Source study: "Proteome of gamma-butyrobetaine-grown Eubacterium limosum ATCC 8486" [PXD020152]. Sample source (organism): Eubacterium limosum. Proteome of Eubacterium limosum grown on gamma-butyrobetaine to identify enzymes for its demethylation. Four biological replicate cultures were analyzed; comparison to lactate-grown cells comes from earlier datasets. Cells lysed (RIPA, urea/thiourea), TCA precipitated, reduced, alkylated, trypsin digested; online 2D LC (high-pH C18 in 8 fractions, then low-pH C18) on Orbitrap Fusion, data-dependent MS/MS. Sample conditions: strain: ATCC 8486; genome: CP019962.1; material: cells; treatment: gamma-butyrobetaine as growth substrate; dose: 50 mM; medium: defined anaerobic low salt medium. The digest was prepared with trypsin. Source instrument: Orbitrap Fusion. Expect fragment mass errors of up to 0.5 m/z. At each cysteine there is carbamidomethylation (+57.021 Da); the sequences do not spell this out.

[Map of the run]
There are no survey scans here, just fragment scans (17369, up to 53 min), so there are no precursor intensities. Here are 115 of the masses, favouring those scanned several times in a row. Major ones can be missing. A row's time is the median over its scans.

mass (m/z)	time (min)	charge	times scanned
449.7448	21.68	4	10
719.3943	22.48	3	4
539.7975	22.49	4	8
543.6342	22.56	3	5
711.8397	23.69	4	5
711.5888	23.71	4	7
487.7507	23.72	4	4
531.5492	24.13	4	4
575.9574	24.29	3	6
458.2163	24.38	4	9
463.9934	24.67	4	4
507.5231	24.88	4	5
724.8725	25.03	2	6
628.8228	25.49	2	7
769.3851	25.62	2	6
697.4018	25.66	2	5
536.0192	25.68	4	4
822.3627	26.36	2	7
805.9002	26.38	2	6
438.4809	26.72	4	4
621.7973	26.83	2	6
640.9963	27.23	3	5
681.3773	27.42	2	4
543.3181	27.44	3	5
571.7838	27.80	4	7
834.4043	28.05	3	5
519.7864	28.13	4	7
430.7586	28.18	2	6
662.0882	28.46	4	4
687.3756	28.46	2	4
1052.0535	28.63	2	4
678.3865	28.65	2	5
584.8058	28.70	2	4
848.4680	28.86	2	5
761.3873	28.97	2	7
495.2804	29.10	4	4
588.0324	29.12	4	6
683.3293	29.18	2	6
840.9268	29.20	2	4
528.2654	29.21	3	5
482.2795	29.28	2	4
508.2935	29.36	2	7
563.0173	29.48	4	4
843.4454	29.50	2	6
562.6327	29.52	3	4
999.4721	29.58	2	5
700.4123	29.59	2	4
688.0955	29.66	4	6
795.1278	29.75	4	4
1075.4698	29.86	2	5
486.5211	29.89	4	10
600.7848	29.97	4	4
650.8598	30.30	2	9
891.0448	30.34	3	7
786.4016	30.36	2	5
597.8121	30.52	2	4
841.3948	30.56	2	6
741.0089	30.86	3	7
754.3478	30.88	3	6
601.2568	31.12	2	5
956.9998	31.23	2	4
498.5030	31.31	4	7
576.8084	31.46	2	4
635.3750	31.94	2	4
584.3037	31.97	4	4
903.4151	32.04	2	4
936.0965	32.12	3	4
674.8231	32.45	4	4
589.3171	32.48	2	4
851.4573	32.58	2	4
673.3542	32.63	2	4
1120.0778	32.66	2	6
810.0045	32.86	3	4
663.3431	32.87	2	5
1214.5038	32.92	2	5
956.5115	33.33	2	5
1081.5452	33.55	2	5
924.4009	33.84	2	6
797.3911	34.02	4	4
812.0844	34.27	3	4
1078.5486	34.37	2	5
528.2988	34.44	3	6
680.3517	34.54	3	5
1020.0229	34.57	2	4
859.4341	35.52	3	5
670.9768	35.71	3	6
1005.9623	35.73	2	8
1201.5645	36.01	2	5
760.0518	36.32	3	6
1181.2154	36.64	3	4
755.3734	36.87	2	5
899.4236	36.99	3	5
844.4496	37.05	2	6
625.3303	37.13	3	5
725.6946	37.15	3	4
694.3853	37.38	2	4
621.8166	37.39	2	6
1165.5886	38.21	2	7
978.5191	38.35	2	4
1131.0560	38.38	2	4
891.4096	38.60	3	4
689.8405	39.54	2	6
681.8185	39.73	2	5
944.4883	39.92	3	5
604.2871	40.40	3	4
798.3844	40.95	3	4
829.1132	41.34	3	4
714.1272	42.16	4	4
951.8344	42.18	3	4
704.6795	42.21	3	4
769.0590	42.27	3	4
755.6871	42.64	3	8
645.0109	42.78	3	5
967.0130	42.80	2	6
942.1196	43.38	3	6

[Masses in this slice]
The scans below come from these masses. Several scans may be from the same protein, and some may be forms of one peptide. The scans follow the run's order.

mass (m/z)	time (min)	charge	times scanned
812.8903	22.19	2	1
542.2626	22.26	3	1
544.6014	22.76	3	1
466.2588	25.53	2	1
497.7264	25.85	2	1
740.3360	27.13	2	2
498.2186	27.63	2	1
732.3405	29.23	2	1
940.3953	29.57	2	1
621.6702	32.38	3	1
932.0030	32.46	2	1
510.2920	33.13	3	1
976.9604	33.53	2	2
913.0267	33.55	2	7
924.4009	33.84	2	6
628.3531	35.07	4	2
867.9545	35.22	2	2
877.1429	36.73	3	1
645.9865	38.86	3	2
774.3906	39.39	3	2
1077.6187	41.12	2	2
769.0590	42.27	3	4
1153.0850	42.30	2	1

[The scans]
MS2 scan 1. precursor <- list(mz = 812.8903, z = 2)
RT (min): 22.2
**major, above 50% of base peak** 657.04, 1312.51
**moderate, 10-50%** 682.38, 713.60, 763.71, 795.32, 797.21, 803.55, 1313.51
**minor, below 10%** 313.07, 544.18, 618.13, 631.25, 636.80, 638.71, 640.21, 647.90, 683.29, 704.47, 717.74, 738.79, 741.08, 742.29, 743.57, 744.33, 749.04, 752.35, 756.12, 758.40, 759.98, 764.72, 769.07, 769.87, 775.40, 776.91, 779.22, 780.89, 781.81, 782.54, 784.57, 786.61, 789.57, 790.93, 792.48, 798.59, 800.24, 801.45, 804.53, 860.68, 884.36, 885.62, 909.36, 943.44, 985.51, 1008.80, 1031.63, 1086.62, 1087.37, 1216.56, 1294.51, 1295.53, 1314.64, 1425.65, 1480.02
Proposed peptides: {"AQIPETTSDYDKEK": "99%"}
From: Chaperonin GroEL (groEL, A0AAC9W3R0)
Fragment ions: 313.07 (b3), 640.21 (b6), 657.04 (y11^2), 682.38 (y5), 683.29 (y5+i), 713.60 (y12^2), 797.21 (y6), 803.55 (precursor-H2O^2), 884.36 (y7), 943.44 (b9), 985.51 (y8), 1086.62 (y9), 1294.51 (y11-H2O), 1295.53 (y11-NH3), 1312.51 (y11), 1313.51 (y11+i), 1425.65 (y12)

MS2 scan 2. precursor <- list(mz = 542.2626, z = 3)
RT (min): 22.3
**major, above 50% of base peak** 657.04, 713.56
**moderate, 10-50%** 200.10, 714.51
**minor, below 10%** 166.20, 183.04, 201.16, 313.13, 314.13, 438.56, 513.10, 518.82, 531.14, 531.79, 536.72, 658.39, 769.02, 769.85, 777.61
The same neutral mass as scan 1, in a different charge state and at about the same time. Shared peaks include scan 1's b3, y11^2 and y12^2.
Proposed peptides: {"AQIPETTSDYDKEK": "90%"}
From: Chaperonin GroEL (groEL, A0AAC9W3R0)
Fragment ions: 183.04 (b2-NH3), 200.10 (b2), 313.13 (b3), 518.82 (y13^3), 657.04 (y11^2), 713.56 (y12^2)

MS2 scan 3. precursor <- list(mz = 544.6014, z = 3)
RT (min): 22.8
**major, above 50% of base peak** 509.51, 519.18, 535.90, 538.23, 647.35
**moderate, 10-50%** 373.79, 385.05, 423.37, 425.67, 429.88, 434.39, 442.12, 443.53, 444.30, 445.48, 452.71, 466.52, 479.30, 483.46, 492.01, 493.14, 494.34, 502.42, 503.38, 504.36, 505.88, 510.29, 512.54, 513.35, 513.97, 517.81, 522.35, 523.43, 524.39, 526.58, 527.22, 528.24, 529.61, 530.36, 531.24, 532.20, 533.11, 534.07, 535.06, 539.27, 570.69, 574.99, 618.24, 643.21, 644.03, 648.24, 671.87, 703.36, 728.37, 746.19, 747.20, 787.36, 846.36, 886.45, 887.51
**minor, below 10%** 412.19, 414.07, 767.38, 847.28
Proposed peptides: {"VDKDN(+0.98)TIVVDGQGDR": "90%"}
From: Chaperonin GroEL (groEL, A0AAC9W3R0)
Fragment ions: 373.79 (y7^2), 423.37 (y8^2), 443.53 (b8^2), 493.14 (b9^2), 532.20 (y5), 647.35 (y6), 648.24 (y6+i), 671.87 (b13^2), 746.19 (y7), 787.36 (b7), 886.45 (b8), 887.51 (b8+i)

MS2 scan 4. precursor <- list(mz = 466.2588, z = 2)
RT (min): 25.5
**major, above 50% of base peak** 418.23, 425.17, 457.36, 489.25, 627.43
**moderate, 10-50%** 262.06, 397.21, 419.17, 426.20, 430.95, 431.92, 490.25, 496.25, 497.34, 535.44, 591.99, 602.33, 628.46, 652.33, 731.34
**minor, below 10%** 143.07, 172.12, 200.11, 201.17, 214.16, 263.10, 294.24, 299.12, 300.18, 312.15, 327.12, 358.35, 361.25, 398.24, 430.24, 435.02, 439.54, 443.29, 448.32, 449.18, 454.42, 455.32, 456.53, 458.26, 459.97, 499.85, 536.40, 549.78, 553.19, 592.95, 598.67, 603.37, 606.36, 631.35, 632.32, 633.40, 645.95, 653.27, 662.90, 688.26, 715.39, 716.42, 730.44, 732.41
Proposed peptides: {"ESLIAGVDK": "99%"}
From: Chaperonin GroEL (groEL, A0AAC9W3R0)
Fragment ions: 262.06 (y2), 312.15 (b3-H2O), 361.25 (y3), 418.23 (y4), 419.17 (y4+i), 425.17 (b4-H2O), 426.20 (b4-H2O+i), 443.29 (b4), 457.36 (precursor-H2O^2), 489.25 (y5), 490.25 (y5+i), 496.25 (b5-H2O), 497.34 (b5-H2O+i), 553.19 (b6-H2O), 602.33 (y6), 603.37 (y6+i), 652.33 (b7-H2O), 653.27 (b7-H2O+i), 715.39 (y7), 716.42 (y7+i)

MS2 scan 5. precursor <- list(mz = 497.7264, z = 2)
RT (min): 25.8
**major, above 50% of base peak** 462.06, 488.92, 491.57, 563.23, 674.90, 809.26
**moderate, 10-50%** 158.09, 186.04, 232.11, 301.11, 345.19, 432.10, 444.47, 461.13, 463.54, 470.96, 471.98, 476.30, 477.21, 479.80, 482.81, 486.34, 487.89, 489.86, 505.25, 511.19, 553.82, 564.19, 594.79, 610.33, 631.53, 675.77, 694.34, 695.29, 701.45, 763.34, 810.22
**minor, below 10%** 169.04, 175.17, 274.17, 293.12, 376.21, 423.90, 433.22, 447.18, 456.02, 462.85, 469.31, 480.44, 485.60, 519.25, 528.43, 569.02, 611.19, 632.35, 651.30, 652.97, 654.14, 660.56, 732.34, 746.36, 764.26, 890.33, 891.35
Proposed peptides: {"NADMSMLGR": "99%"}
From: Chaperonin GroEL (groEL, A0AAC9W3R0)
Fragment ions: 158.09 (a2 or y1-NH3), 169.04 (b2-NH3), 175.17 (y1), 186.04 (b2), 232.11 (y2), 301.11 (b3), 345.19 (y3), 432.10 (b4), 433.22 (b4+i), 476.30 (y4), 488.92 (precursor-H2O^2), 519.25 (b5), 563.23 (y5), 564.19 (y5+i), 694.34 (y6), 695.29 (y6+i), 763.34 (b7), 809.26 (y7), 810.22 (y7+i)

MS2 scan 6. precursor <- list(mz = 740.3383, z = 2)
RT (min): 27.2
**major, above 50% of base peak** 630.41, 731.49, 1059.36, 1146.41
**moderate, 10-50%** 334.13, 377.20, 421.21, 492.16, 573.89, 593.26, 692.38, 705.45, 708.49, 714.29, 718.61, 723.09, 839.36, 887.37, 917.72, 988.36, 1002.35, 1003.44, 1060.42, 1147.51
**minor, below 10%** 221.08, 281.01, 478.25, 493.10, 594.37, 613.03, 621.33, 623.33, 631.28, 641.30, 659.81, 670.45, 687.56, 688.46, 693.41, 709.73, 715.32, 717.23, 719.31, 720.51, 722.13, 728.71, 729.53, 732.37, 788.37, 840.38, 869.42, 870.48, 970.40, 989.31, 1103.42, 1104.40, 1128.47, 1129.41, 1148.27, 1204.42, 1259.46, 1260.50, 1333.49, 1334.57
Proposed peptides: {"GYLSGYM(+15.99)VTDTEK": "99%"}
From: Chaperonin GroEL (groEL, A0AAC9W3R0)
Fragment ions: 221.08 (b2), 334.13 (b3), 377.20 (y3), 421.21 (b4), 478.25 (b5), 492.16 (y4), 493.10 (y4+i), 573.89 (y10^2), 593.26 (y5), 594.37 (y5+i), 621.33 (y11-H2O^2), 623.33 (b6-H2O), 630.41 (y11^2), 641.30 (b6), 692.38 (y6), 693.41 (y6+i), 731.49 (precursor-H2O^2), 788.37 (b7), 839.36 (y7), 840.38 (y7+i), 869.42 (b8-H2O), 887.37 (b8), 970.40 (b9-H2O), 988.36 (b9), 989.31 (b9+i), 1002.35 (y8), 1003.44 (y8+i), 1059.36 (y9), 1060.42 (y9+i), 1103.42 (b10), 1128.47 (y10-H2O), 1146.41 (y10), 1147.51 (y10+i), 1204.42 (b11), 1259.46 (y11), 1260.50 (y11+i), 1333.49 (b12), 1334.57 (b12+i)

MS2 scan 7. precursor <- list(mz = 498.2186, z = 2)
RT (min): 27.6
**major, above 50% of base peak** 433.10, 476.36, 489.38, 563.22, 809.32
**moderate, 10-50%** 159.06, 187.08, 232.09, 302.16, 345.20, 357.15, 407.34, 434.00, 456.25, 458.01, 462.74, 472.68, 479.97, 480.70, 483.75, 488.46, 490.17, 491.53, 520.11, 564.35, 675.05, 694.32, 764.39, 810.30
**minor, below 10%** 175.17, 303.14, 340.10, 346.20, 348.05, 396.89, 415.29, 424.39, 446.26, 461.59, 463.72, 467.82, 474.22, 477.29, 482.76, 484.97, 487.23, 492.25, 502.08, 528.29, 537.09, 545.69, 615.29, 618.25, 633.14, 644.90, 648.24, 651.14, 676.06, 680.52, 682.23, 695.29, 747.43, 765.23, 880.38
Compared with scan 5, this peptide measures about 0.98 Da heavier. The peaks in common include scan 5's y1, y2, y3, y4, y5, y6 and y7.
Proposed peptides: {"N(+0.98)ADMSMLGR": "99%"}
From: Chaperonin GroEL (groEL, A0AAC9W3R0)
Fragment ions: 159.06 (a2), 175.17 (y1), 187.08 (b2), 232.09 (y2), 302.16 (b3), 345.20 (y3), 433.10 (b4), 434.00 (b4+i), 476.36 (y4), 477.29 (y4+i), 489.38 (precursor-H2O^2), 492.25 (a5), 502.08 (b5-H2O), 520.11 (b5), 563.22 (y5), 564.35 (y5+i), 633.14 (b6-H2O), 651.14 (b6), 694.32 (y6), 695.29 (y6+i), 764.39 (b7), 765.23 (b7+i), 809.32 (y7), 810.30 (y7+i), 880.38 (y8)

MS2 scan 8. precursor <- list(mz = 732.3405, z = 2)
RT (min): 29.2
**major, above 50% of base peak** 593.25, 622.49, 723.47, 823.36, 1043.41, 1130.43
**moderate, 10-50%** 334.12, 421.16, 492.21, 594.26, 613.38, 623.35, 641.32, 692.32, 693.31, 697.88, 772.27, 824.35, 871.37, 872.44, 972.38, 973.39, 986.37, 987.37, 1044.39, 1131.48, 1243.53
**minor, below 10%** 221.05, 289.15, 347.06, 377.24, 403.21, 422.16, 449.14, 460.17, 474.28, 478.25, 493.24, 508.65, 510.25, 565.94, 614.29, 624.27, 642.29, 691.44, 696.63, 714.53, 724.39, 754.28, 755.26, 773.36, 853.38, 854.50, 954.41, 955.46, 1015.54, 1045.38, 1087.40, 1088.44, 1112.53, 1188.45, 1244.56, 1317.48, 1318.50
Relative to scan 6, this peptide measures about 16.00 Da lighter. The peaks in common include that scan's b3, b4, b5, b6, y3, y4, y5 and y6. Moved by the same mass: scan 6's b7 to 772.27, b8 to 871.37, b9 to 972.38, b10 to 1087.40, b11 to 1188.45.
Proposed peptides: {"GYLSGYMVTDTEK": "99%"}
From: Chaperonin GroEL (groEL, A0AAC9W3R0)
Fragment ions: 221.05 (b2), 334.12 (b3), 377.24 (y3), 421.16 (b4), 422.16 (b4+i), 460.17 (b5-H2O), 474.28 (y4-H2O), 478.25 (b5), 492.21 (y4), 493.24 (y4+i), 565.94 (y10^2), 593.25 (y5), 594.26 (y5+i), 622.49 (y11^2), 641.32 (b6), 642.29 (b6+i), 692.32 (y6), 693.31 (y6+i), 723.47 (precursor-H2O^2), 754.28 (b7-H2O), 755.26 (b7-H2O+i), 772.27 (b7), 773.36 (b7+i), 823.36 (y7), 824.35 (y7+i), 853.38 (b8-H2O), 854.50 (b8-H2O+i), 871.37 (b8), 872.44 (b8+i), 954.41 (b9-H2O), 955.46 (b9-H2O+i), 972.38 (b9), 973.39 (b9+i), 986.37 (y8), 987.37 (y8+i), 1043.41 (y9), 1044.39 (y9+i), 1087.40 (b10), 1088.44 (b10+i), 1112.53 (y10-H2O), 1130.43 (y10), 1131.48 (y10+i), 1188.45 (b11), 1243.53 (y11), 1244.56 (y11+i), 1317.48 (b12), 1318.50 (b12+i)

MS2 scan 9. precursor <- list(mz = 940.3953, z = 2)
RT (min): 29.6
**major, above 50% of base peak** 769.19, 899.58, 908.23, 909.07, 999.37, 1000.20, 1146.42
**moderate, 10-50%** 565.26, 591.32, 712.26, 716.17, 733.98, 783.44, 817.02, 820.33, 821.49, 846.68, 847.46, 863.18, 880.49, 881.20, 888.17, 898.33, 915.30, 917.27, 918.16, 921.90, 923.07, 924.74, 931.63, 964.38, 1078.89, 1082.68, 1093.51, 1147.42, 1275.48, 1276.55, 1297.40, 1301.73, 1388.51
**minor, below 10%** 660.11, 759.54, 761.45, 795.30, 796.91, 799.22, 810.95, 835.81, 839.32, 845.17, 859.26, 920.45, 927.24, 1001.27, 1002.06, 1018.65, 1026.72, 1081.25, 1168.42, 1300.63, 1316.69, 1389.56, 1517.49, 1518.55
Proposed peptides: {"GM(+15.99)GTELEFTEGM(+15.99)QFDR": "99%"}
From: Chaperonin GroEL (groEL, A0AAC9W3R0)
Fragment ions: 565.26 (y4), 712.26 (y5), 716.17 (b7-H2O), 759.54 (y12^2), 769.19 (y6), 898.33 (y7), 931.63 (precursor-H2O^2), 964.38 (b9-H2O), 999.37 (y8), 1000.20 (y8+i), 1146.42 (y9), 1147.42 (y9+i), 1168.42 (b11), 1275.48 (y10), 1276.55 (y10+i), 1297.40 (b12-H2O), 1388.51 (y11), 1389.56 (y11+i), 1517.49 (y12), 1518.55 (y12+i)

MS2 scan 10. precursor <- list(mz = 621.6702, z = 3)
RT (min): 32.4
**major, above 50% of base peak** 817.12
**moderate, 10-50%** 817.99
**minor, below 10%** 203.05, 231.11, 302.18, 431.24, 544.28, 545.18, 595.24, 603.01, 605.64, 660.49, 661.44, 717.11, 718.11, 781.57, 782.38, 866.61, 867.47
Proposed peptides: {"MVAELDNPYILITDKK": "90%"}
From: Chaperonin GroEL (groEL, A0AAC9W3R0)
Fragment ions: 203.05 (a2), 231.11 (b2), 302.18 (b3), 431.24 (b4), 544.28 (b5), 660.49 (y11^2), 717.11 (y12^2), 781.57 (y13^2), 817.12 (y14^2), 866.61 (y15^2)

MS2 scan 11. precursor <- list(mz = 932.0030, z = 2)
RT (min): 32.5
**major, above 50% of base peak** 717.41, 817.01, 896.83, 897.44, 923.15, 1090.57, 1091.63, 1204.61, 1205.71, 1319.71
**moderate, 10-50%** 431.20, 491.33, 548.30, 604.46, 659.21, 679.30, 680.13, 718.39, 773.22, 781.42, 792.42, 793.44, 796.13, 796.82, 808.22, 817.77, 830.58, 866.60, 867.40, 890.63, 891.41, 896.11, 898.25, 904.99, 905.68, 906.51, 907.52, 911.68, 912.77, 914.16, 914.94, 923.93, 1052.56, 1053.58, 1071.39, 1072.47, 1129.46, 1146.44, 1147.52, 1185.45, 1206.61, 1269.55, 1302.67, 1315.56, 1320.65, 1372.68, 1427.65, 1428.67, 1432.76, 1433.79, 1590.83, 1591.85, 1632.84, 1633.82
Same neutral mass as scan 10, at another charge and at about the same time. Shared peaks include scan 10's b4, y13^2, y14^2 and y15^2.
Proposed peptides: {"MVAELDNPYILITDKK": "99%"}
From: Chaperonin GroEL (groEL, A0AAC9W3R0)
Fragment ions: 431.20 (b4), 491.33 (y4), 604.46 (y5), 659.21 (b6), 717.41 (y6), 718.39 (y6+i), 773.22 (b7), 781.42 (y13^2), 817.01 (y14^2), 830.58 (y7), 866.60 (y15^2), 923.15 (precursor-H2O^2), 1090.57 (y9), 1091.63 (y9+i), 1129.46 (b10-NH3), 1146.44 (b10), 1204.61 (y10), 1205.71 (y10+i), 1302.67 (y11-NH3), 1319.71 (y11), 1320.65 (y11+i), 1372.68 (b12), 1432.76 (y12), 1433.79 (y12+i), 1632.84 (y14), 1633.82 (y14+i)

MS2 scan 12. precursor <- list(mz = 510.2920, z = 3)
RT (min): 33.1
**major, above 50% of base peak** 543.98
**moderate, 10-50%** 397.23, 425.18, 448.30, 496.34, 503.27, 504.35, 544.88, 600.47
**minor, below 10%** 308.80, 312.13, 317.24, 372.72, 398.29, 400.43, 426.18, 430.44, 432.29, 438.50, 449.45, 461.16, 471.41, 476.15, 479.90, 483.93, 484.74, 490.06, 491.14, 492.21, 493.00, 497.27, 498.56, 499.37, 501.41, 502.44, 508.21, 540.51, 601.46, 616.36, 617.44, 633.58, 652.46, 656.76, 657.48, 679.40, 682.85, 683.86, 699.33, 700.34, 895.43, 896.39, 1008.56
Proposed peptides: {"ESLIAGVDKLADAVK": "99%"}
From: Chaperonin GroEL (groEL, A0AAC9W3R0)
Fragment ions: 312.13 (b3-H2O), 317.24 (y3), 425.18 (b4-H2O), 426.18 (b4-H2O+i), 430.44 (y8^2), 432.29 (y4), 448.30 (b9-H2O^2), 479.90 (y9^2), 496.34 (b5-H2O), 497.27 (b5-H2O+i), 503.27 (y5), 504.35 (precursor-H2O^3), 508.21 (y10^2), 543.98 (y11^2), 600.47 (y12^2), 616.36 (y6), 617.44 (y6+i)

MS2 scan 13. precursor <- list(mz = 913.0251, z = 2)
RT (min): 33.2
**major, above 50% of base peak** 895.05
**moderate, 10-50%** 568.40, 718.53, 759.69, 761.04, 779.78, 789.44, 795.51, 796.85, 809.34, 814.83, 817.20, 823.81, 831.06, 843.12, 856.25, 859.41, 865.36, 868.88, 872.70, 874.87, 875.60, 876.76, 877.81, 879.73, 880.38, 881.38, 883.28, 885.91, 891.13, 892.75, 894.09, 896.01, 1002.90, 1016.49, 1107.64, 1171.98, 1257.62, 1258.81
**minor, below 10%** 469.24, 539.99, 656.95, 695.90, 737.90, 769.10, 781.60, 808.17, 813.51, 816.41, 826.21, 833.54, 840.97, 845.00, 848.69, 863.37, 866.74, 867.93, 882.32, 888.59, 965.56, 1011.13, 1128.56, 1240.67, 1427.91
Proposed peptides: {"LAGGVAVIQVGAATEVELK": "90%"}
From: Chaperonin GroEL (groEL, A0AAC9W3R0)
Fragment ions: 469.24 (b6), 568.40 (b7), 789.44 (y7), 809.34 (b9), 965.56 (b11), 1016.49 (y10), 1107.64 (b13), 1240.67 (y12-NH3), 1257.62 (y12), 1258.81 (y12+i), 1427.91 (y14)

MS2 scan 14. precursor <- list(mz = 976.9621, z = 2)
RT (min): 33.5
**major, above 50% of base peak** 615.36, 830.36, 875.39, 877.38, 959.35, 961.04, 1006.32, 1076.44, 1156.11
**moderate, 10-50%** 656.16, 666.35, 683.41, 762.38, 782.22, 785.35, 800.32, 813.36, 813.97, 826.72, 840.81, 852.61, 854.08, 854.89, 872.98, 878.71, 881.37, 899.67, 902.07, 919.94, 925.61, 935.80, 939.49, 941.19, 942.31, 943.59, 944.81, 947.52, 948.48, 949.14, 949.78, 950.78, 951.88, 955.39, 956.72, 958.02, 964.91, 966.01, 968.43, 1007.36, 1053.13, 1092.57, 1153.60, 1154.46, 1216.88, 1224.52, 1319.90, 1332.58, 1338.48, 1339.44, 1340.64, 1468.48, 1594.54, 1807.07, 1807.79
Proposed peptides: {"EIELEDAFEN(+0.98)M(+15.99)GAQLVK": "99%"}
From: Chaperonin GroEL (groEL, A0AAC9W3R0)
Fragment ions: 615.36 (y6), 762.38 (y7), 782.22 (b7-H2O), 800.32 (b7), 877.38 (y8), 947.52 (b8), 948.48 (b8+i), 1006.32 (y9), 1076.44 (b9), 1153.60 (y10), 1224.52 (y11), 1338.48 (b11), 1339.44 (y12), 1340.64 (y12+i), 1468.48 (y13), 1594.54 (b14)

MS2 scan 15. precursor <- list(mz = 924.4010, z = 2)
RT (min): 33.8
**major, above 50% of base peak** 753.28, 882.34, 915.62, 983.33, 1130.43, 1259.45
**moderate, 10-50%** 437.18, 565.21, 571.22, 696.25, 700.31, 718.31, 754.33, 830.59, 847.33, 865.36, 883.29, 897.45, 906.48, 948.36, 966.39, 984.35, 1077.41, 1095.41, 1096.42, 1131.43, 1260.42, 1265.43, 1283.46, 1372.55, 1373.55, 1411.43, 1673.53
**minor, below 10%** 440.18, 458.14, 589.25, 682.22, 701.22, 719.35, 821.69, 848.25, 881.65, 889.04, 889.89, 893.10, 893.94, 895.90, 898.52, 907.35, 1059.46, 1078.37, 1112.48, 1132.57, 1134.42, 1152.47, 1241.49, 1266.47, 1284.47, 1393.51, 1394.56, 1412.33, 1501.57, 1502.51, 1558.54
Proposed peptides: {"GMGTELEFTEGMQFDR": "99%"}
From: Chaperonin GroEL (groEL, A0AAC9W3R0)
Fragment ions: 437.18 (y3), 458.14 (b5-H2O), 565.21 (y4), 571.22 (b6-H2O), 589.25 (b6), 696.25 (y5), 700.31 (b7-H2O), 701.22 (b7-H2O+i), 718.31 (b7), 719.35 (b7+i), 753.28 (y6), 754.33 (y6+i), 830.59 (y14^2), 847.33 (b8-H2O), 848.25 (b8-H2O+i), 865.36 (b8), 882.34 (y7), 883.29 (y7+i), 895.90 (y15^2), 915.62 (precursor-H2O^2), 948.36 (b9-H2O), 966.39 (b9), 983.33 (y8), 984.35 (y8+i), 1077.41 (b10-H2O), 1078.37 (b10-H2O+i), 1095.41 (b10), 1096.42 (b10+i), 1112.48 (y9-H2O), 1130.43 (y9), 1131.43 (y9+i), 1134.42 (b11-H2O), 1152.47 (b11), 1241.49 (y10-H2O), 1259.45 (y10), 1260.42 (y10+i), 1265.43 (b12-H2O), 1283.46 (b12), 1284.47 (b12+i), 1372.55 (y11), 1373.55 (y11+i), 1393.51 (b13-H2O), 1411.43 (b13), 1412.33 (b13+i), 1501.57 (y12), 1502.51 (y12+i), 1558.54 (b14), 1673.53 (b15)

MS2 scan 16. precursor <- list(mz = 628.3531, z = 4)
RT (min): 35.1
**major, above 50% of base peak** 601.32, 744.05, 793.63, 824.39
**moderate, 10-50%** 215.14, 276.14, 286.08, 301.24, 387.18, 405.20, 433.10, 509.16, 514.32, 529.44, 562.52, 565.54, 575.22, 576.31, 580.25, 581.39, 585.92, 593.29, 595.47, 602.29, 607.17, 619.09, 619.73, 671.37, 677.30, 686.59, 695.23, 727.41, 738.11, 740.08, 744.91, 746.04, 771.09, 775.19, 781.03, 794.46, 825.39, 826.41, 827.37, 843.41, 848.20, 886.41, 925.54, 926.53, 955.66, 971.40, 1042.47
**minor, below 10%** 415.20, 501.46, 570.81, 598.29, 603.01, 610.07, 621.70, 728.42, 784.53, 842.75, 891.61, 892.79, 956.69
Proposed peptides: {"GIEKAVEVVVDELKANSKPVETR": "99%"}
From: Chaperonin GroEL (groEL, A0AAC9W3R0)
Fragment ions: 276.14 (y2), 387.18 (y3-H2O), 405.20 (y3), 501.46 (y9^2), 580.25 (b6-H2O), 581.39 (b6-NH3), 598.29 (b6), 601.32 (y5), 602.29 (y5+i), 621.70 (y11^2), 686.59 (y12^2), 727.41 (b7), 728.42 (b7+i), 744.05 (y13^2), 781.03 (y21^3), 793.63 (y14^2), 826.41 (b8), 827.37 (b8+i), 848.20 (b16^2), 891.61 (b17^2), 925.54 (b9), 926.53 (b9+i), 955.66 (b18^2), 1042.47 (y19^2)

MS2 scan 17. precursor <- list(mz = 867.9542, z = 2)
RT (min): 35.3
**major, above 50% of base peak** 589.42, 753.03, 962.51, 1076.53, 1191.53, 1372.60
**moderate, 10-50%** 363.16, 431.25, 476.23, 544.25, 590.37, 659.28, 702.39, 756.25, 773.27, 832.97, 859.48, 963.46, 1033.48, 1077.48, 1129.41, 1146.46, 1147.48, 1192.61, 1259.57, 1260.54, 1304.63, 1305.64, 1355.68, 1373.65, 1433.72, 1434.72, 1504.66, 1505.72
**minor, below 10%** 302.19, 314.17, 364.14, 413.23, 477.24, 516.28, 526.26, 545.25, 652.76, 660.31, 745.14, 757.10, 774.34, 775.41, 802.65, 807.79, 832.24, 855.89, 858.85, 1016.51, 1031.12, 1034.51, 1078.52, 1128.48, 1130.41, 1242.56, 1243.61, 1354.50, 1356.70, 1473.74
Against scan 10, the neutral mass is about 128.09 Da lighter. The peaks in common include that scan's b3, b4 and b5. Shifted by that mass, divided by the ion's charge: scan 10's y12^2 to 652.76 (y11^2 here), y14^2 to 753.03 (y13^2 here), y15^2 to 802.65 (y14^2 here).
Proposed peptides: {"MVAELDNPYILITDK": "99%"}
From: Chaperonin GroEL (groEL, A0AAC9W3R0)
Fragment ions: 302.19 (b3), 363.16 (y3), 364.14 (y3+i), 413.23 (b4-H2O), 431.25 (b4), 476.23 (y4), 477.24 (y4+i), 516.28 (a5), 526.26 (b5-H2O), 544.25 (b5), 545.25 (b5+i), 589.42 (y5), 590.37 (y5+i), 652.76 (y11^2), 659.28 (b6), 660.31 (b6+i), 702.39 (y6), 753.03 (y13^2), 756.25 (b7-NH3), 757.10 (b7-NH3+i), 773.27 (b7), 774.34 (b7+i), 802.65 (y14^2), 858.85 (precursor-H2O^2), 962.51 (y8), 963.46 (y8+i), 1016.51 (b9-NH3), 1033.48 (b9), 1034.51 (b9+i), 1076.53 (y9), 1077.48 (y9+i), 1128.48 (b10-H2O), 1129.41 (b10-NH3), 1130.41 (b10-NH3+i), 1146.46 (b10), 1147.48 (b10+i), 1191.53 (y10), 1192.61 (y10+i), 1242.56 (b11-NH3), 1243.61 (b11-NH3+i), 1259.57 (b11), 1260.54 (b11+i), 1304.63 (y11), 1305.64 (y11+i), 1354.50 (b12-H2O), 1355.68 (b12-NH3), 1356.70 (b12-NH3+i), 1372.60 (b12), 1373.65 (b12+i), 1433.72 (y12), 1434.72 (y12+i), 1473.74 (b13), 1504.66 (y13), 1505.72 (y13+i)

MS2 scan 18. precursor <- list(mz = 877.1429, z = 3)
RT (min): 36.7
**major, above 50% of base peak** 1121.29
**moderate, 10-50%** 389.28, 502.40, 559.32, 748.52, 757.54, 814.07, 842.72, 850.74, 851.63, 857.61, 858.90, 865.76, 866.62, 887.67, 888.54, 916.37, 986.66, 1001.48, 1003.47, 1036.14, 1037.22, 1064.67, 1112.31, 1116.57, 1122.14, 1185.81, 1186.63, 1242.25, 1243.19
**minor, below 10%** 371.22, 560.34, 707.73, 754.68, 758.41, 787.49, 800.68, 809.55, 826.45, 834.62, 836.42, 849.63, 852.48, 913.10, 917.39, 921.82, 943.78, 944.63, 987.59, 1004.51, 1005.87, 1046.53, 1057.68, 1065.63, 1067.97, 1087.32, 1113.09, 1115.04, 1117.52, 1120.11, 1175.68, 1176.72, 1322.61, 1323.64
Proposed peptides: {"KAM(+15.99)LQDIAALTGGQVISEEVGLELK": "99%"}
From: Chaperonin GroEL (groEL, A0AAC9W3R0)
Fragment ions: 371.22 (y3-H2O), 389.28 (y3), 502.40 (y4 or y9^2), 559.32 (y5), 707.73 (b14^2), 748.52 (b15-H2O^2), 757.54 (b15^2), 787.49 (y7), 814.07 (b16^2), 836.42 (y16^2), 857.61 (b17^2), 913.10 (b18-H2O^2), 916.37 (y8), 921.82 (b18^2), 986.66 (b19^2), 1003.47 (y9), 1004.51 (y9+i), 1036.14 (b20^2), 1064.67 (b21^2), 1112.31 (b22-H2O^2), 1116.57 (y10), 1117.52 (y10+i), 1121.29 (b22^2), 1176.72 (b23-H2O^2), 1185.81 (b23^2), 1242.25 (b24^2 or y24-H2O^2)

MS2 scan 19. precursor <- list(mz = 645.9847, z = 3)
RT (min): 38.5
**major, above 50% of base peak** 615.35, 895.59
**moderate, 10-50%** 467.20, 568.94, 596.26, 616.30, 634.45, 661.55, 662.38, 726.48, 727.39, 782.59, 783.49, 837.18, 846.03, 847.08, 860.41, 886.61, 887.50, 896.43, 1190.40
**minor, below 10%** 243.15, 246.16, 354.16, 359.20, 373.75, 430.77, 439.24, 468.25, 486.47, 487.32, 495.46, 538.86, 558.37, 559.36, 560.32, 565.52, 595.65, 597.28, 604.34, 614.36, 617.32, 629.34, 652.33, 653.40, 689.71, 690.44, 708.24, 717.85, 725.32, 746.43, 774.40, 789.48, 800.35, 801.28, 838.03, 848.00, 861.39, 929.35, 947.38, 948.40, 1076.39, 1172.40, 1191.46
Against scan 14, this peptide measures about 16.98 Da lighter. The peaks in common include scan 14's b7, b8, b9 and y6. Shifted by that mass: that scan's y8 to 860.41.
Proposed peptides: {"EIELEDAFENMGAQLVK": "99%"}
From: Chaperonin GroEL (groEL, A0AAC9W3R0)
Fragment ions: 243.15 (b2), 246.16 (y2), 354.16 (b3-H2O), 359.20 (y3), 373.75 (y7^2), 430.77 (y8^2), 467.20 (b4-H2O), 468.25 (b4-H2O+i), 487.32 (y4), 495.46 (y9^2), 538.86 (b9^2), 558.37 (y5), 568.94 (y10^2), 596.26 (b5-H2O or b10^2), 604.34 (y11^2), 614.36 (b5), 615.35 (y6), 616.30 (y6+i), 661.55 (b11^2), 725.32 (b13^2), 726.48 (y13^2), 746.43 (y7), 789.48 (b14^2), 800.35 (b7), 801.28 (b7+i), 846.03 (b15^2), 860.41 (y8), 861.39 (y8+i), 886.61 (b16-H2O^2), 895.59 (b16^2), 929.35 (b8-H2O), 947.38 (b8), 948.40 (b8+i), 1076.39 (b9), 1190.40 (b10), 1191.46 (b10+i)

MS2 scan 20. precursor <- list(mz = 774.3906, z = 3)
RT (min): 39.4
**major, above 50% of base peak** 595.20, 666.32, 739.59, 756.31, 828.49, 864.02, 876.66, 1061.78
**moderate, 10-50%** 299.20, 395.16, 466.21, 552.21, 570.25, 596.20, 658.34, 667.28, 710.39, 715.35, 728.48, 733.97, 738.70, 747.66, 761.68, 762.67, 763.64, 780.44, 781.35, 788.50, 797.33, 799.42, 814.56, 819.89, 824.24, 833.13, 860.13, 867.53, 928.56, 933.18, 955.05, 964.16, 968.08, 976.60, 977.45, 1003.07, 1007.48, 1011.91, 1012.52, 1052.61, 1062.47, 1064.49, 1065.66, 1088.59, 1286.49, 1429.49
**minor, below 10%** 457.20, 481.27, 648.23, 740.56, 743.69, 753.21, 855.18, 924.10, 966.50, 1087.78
Proposed peptides: {"AQVASISAADTEIGDLIAEAM(+15.99)TK": "99%"}
From: Chaperonin GroEL (groEL, A0AAC9W3R0)
Fragment ions: 299.20 (b3), 395.16 (y3), 457.20 (b5), 466.21 (y4), 552.21 (b6-H2O), 570.25 (b6), 595.20 (y5), 596.20 (y5+i), 648.23 (y6-H2O), 666.32 (y6), 667.28 (y6+i), 710.39 (b8-H2O), 715.35 (b15^2), 728.48 (b8), 781.35 (b9-H2O), 788.50 (y15-H2O^2), 797.33 (y15^2), 799.42 (b9), 828.49 (b17^2), 833.13 (y16^2), 864.02 (b18^2), 867.53 (y17-H2O^2), 876.66 (y17^2), 924.10 (y18-H2O^2), 928.56 (b19^2), 933.18 (y18^2), 955.05 (b20-H2O^2), 964.16 (b20^2), 976.60 (y19^2), 1003.07 (y20-H2O^2), 1007.48 (y9), 1011.91 (y20^2), 1052.61 (y21-H2O^2), 1061.78 (y21^2), 1064.49 (y10), 1065.66 (y10+i)

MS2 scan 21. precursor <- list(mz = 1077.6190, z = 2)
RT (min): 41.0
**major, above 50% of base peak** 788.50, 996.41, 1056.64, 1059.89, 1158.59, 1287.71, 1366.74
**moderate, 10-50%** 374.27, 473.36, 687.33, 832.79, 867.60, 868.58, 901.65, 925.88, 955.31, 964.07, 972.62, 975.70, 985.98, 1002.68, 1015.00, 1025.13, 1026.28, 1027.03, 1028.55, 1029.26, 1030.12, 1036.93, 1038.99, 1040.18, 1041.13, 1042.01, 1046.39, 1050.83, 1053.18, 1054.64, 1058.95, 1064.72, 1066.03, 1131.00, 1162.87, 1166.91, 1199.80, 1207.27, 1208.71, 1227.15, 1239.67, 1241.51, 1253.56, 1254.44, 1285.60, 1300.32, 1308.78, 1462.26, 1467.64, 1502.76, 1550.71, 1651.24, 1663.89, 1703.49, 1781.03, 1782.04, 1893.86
Proposed peptides: {"LLIIAEDVEGEALTTLVLNK": "99%"}
From: Chaperonin GroEL (groEL, A0AAC9W3R0)
Fragment ions: 374.27 (y3), 473.36 (y4), 687.33 (y6), 788.50 (y7), 867.60 (b8), 901.65 (y8), 972.62 (y9), 996.41 (b9), 1158.59 (y11), 1253.56 (b12), 1254.44 (b12+i), 1287.71 (y12), 1366.74 (b13), 1467.64 (b14), 1550.71 (b15-H2O), 1663.89 (b16-H2O), 1781.03 (b17), 1782.04 (b17+i), 1893.86 (b18)

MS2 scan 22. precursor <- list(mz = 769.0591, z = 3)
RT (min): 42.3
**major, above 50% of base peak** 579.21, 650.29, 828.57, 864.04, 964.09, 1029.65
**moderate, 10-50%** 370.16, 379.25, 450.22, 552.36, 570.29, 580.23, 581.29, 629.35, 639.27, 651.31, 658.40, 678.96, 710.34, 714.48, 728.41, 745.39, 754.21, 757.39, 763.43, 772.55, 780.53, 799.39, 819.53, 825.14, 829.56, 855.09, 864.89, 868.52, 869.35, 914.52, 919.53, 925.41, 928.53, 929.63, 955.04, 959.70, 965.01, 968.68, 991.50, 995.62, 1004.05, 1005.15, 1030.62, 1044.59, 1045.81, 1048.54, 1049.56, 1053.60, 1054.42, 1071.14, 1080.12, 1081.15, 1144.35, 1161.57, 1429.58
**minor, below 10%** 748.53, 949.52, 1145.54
Compared with scan 20, this peptide measures about 15.99 Da lighter. The peaks in common include scan 20's b6, b8, b9, b17^2, b18^2, b19^2 and b20^2. Moved by the same mass: that scan's y3 to 379.25, y4 to 450.22, y5 to 579.21, y6 to 650.29, y9 to 991.50.
Proposed peptides: {"AQVASISAADTEIGDLIAEAMTK": "99%"}
From: Chaperonin GroEL (groEL, A0AAC9W3R0)
Fragment ions: 370.16 (b4), 379.25 (y3), 450.22 (y4), 552.36 (b6-H2O), 570.29 (b6), 579.21 (y5), 580.23 (y5+i), 581.29 (y11^2), 629.35 (b13^2 or a7), 639.27 (b7-H2O), 650.29 (y6), 651.31 (y6+i), 710.34 (b8-H2O), 728.41 (b8), 763.43 (y7), 780.53 (y15-H2O^2), 799.39 (b9), 819.53 (b17-H2O^2), 825.14 (y16^2), 828.57 (b17^2), 855.09 (b18-H2O^2), 864.04 (b18^2), 868.52 (y17^2), 914.52 (b10), 919.53 (b19-H2O^2), 925.41 (y18^2), 928.53 (b19^2), 955.04 (b20-H2O^2), 964.09 (b20^2), 968.68 (y19^2), 991.50 (y9), 1004.05 (y20^2), 1029.65 (b21^2), 1048.54 (y10), 1049.56 (y10+i), 1053.60 (y21^2), 1071.14 (b22-H2O^2), 1080.12 (b22^2), 1161.57 (y11), 1429.58 (b15)

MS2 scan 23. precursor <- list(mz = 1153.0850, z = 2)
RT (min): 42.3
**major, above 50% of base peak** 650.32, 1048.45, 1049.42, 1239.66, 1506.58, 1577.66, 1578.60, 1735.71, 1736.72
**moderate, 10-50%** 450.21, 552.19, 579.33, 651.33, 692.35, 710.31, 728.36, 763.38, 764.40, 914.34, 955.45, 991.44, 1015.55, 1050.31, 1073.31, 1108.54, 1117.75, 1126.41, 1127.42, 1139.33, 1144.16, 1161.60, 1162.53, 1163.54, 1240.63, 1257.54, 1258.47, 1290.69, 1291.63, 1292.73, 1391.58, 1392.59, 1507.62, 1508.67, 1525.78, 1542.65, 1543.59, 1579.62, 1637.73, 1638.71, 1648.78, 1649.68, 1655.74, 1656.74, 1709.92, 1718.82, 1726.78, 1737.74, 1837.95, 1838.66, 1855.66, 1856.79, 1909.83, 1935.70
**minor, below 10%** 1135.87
The same neutral mass as scan 22, at another charge and at about the same time. Recurring here: that scan's b10, y4, y5, y6, y7, y9, y10 and y11.
Proposed peptides: {"AQVASISAADTEIGDLIAEAMTK": "99%"}
From: Chaperonin GroEL (groEL, A0AAC9W3R0)
Fragment ions: 450.21 (y4), 552.19 (b6-H2O), 579.33 (y5), 650.32 (y6), 651.33 (y6+i), 710.31 (b8-H2O), 728.36 (b8), 763.38 (y7), 764.40 (y7+i), 914.34 (b10), 991.44 (y9), 1015.55 (b11), 1048.45 (y10), 1108.54 (y22-H2O^2), 1117.75 (y22^2), 1126.41 (b12-H2O), 1144.16 (precursor-H2O^2), 1161.60 (y11), 1257.54 (b13), 1258.47 (b13+i), 1290.69 (y12), 1391.58 (y13), 1392.59 (y13+i), 1506.58 (y14), 1507.62 (y14+i), 1525.78 (b16-NH3), 1542.65 (b16), 1577.66 (y15), 1578.60 (y15+i), 1637.73 (b17-H2O), 1638.71 (b17-H2O+i), 1648.78 (y16), 1649.68 (y16+i), 1655.74 (b17), 1656.74 (b17+i), 1709.92 (b18-NH3), 1718.82 (y17-NH3), 1726.78 (b18), 1735.71 (y17), 1736.72 (y17+i), 1837.95 (b19-H2O), 1855.66 (b19), 1856.79 (b19+i), 1909.83 (b20-NH3), 1935.70 (y19)

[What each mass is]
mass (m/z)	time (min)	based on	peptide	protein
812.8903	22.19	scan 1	AQIPETTSDYDKEK	groEL
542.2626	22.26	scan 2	AQIPETTSDYDKEK	groEL
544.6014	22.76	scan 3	VDKDN(+0.98)TIVVDGQGDR	groEL
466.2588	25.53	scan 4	ESLIAGVDK	groEL
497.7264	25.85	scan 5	NADMSMLGR	groEL
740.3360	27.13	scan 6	GYLSGYM(+15.99)VTDTEK	groEL
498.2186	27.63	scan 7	N(+0.98)ADMSMLGR	groEL
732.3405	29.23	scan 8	GYLSGYMVTDTEK	groEL
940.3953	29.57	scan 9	GM(+15.99)GTELEFTEGM(+15.99)QFDR	groEL
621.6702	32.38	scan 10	MVAELDNPYILITDKK	groEL
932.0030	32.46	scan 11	MVAELDNPYILITDKK	groEL
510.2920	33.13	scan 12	ESLIAGVDKLADAVK	groEL
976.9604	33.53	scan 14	EIELEDAFEN(+0.98)M(+15.99)GAQLVK	groEL
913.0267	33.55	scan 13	LAGGVAVIQVGAATEVELK	groEL
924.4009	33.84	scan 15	GMGTELEFTEGMQFDR	groEL
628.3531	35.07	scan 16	GIEKAVEVVVDELKANSKPVETR	groEL
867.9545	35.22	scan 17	MVAELDNPYILITDK	groEL
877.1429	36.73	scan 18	KAM(+15.99)LQDIAALTGGQVISEEVGLELK	groEL
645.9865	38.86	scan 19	EIELEDAFENMGAQLVK	groEL
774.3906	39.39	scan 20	AQVASISAADTEIGDLIAEAM(+15.99)TK	groEL
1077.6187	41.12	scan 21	LLIIAEDVEGEALTTLVLNK	groEL
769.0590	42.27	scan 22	AQVASISAADTEIGDLIAEAMTK	groEL
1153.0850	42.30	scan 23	AQVASISAADTEIGDLIAEAMTK	groEL

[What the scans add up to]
- Scans 1, 2, 3, 4, 5, 6, 7, 8, 9, 10, 11, 12, 13, 14, 15, 16, 17, 18, 19, 20, 21, 22 and 23: 15 peptides of Chaperonin GroEL (groEL, A0AAC9W3R0). These scans cover residues 13-27, 58-74, 118-140, 144-166, 180-224, 245-264, 284-317, 323-337, 349-362 and 370-388 of its 542 residues.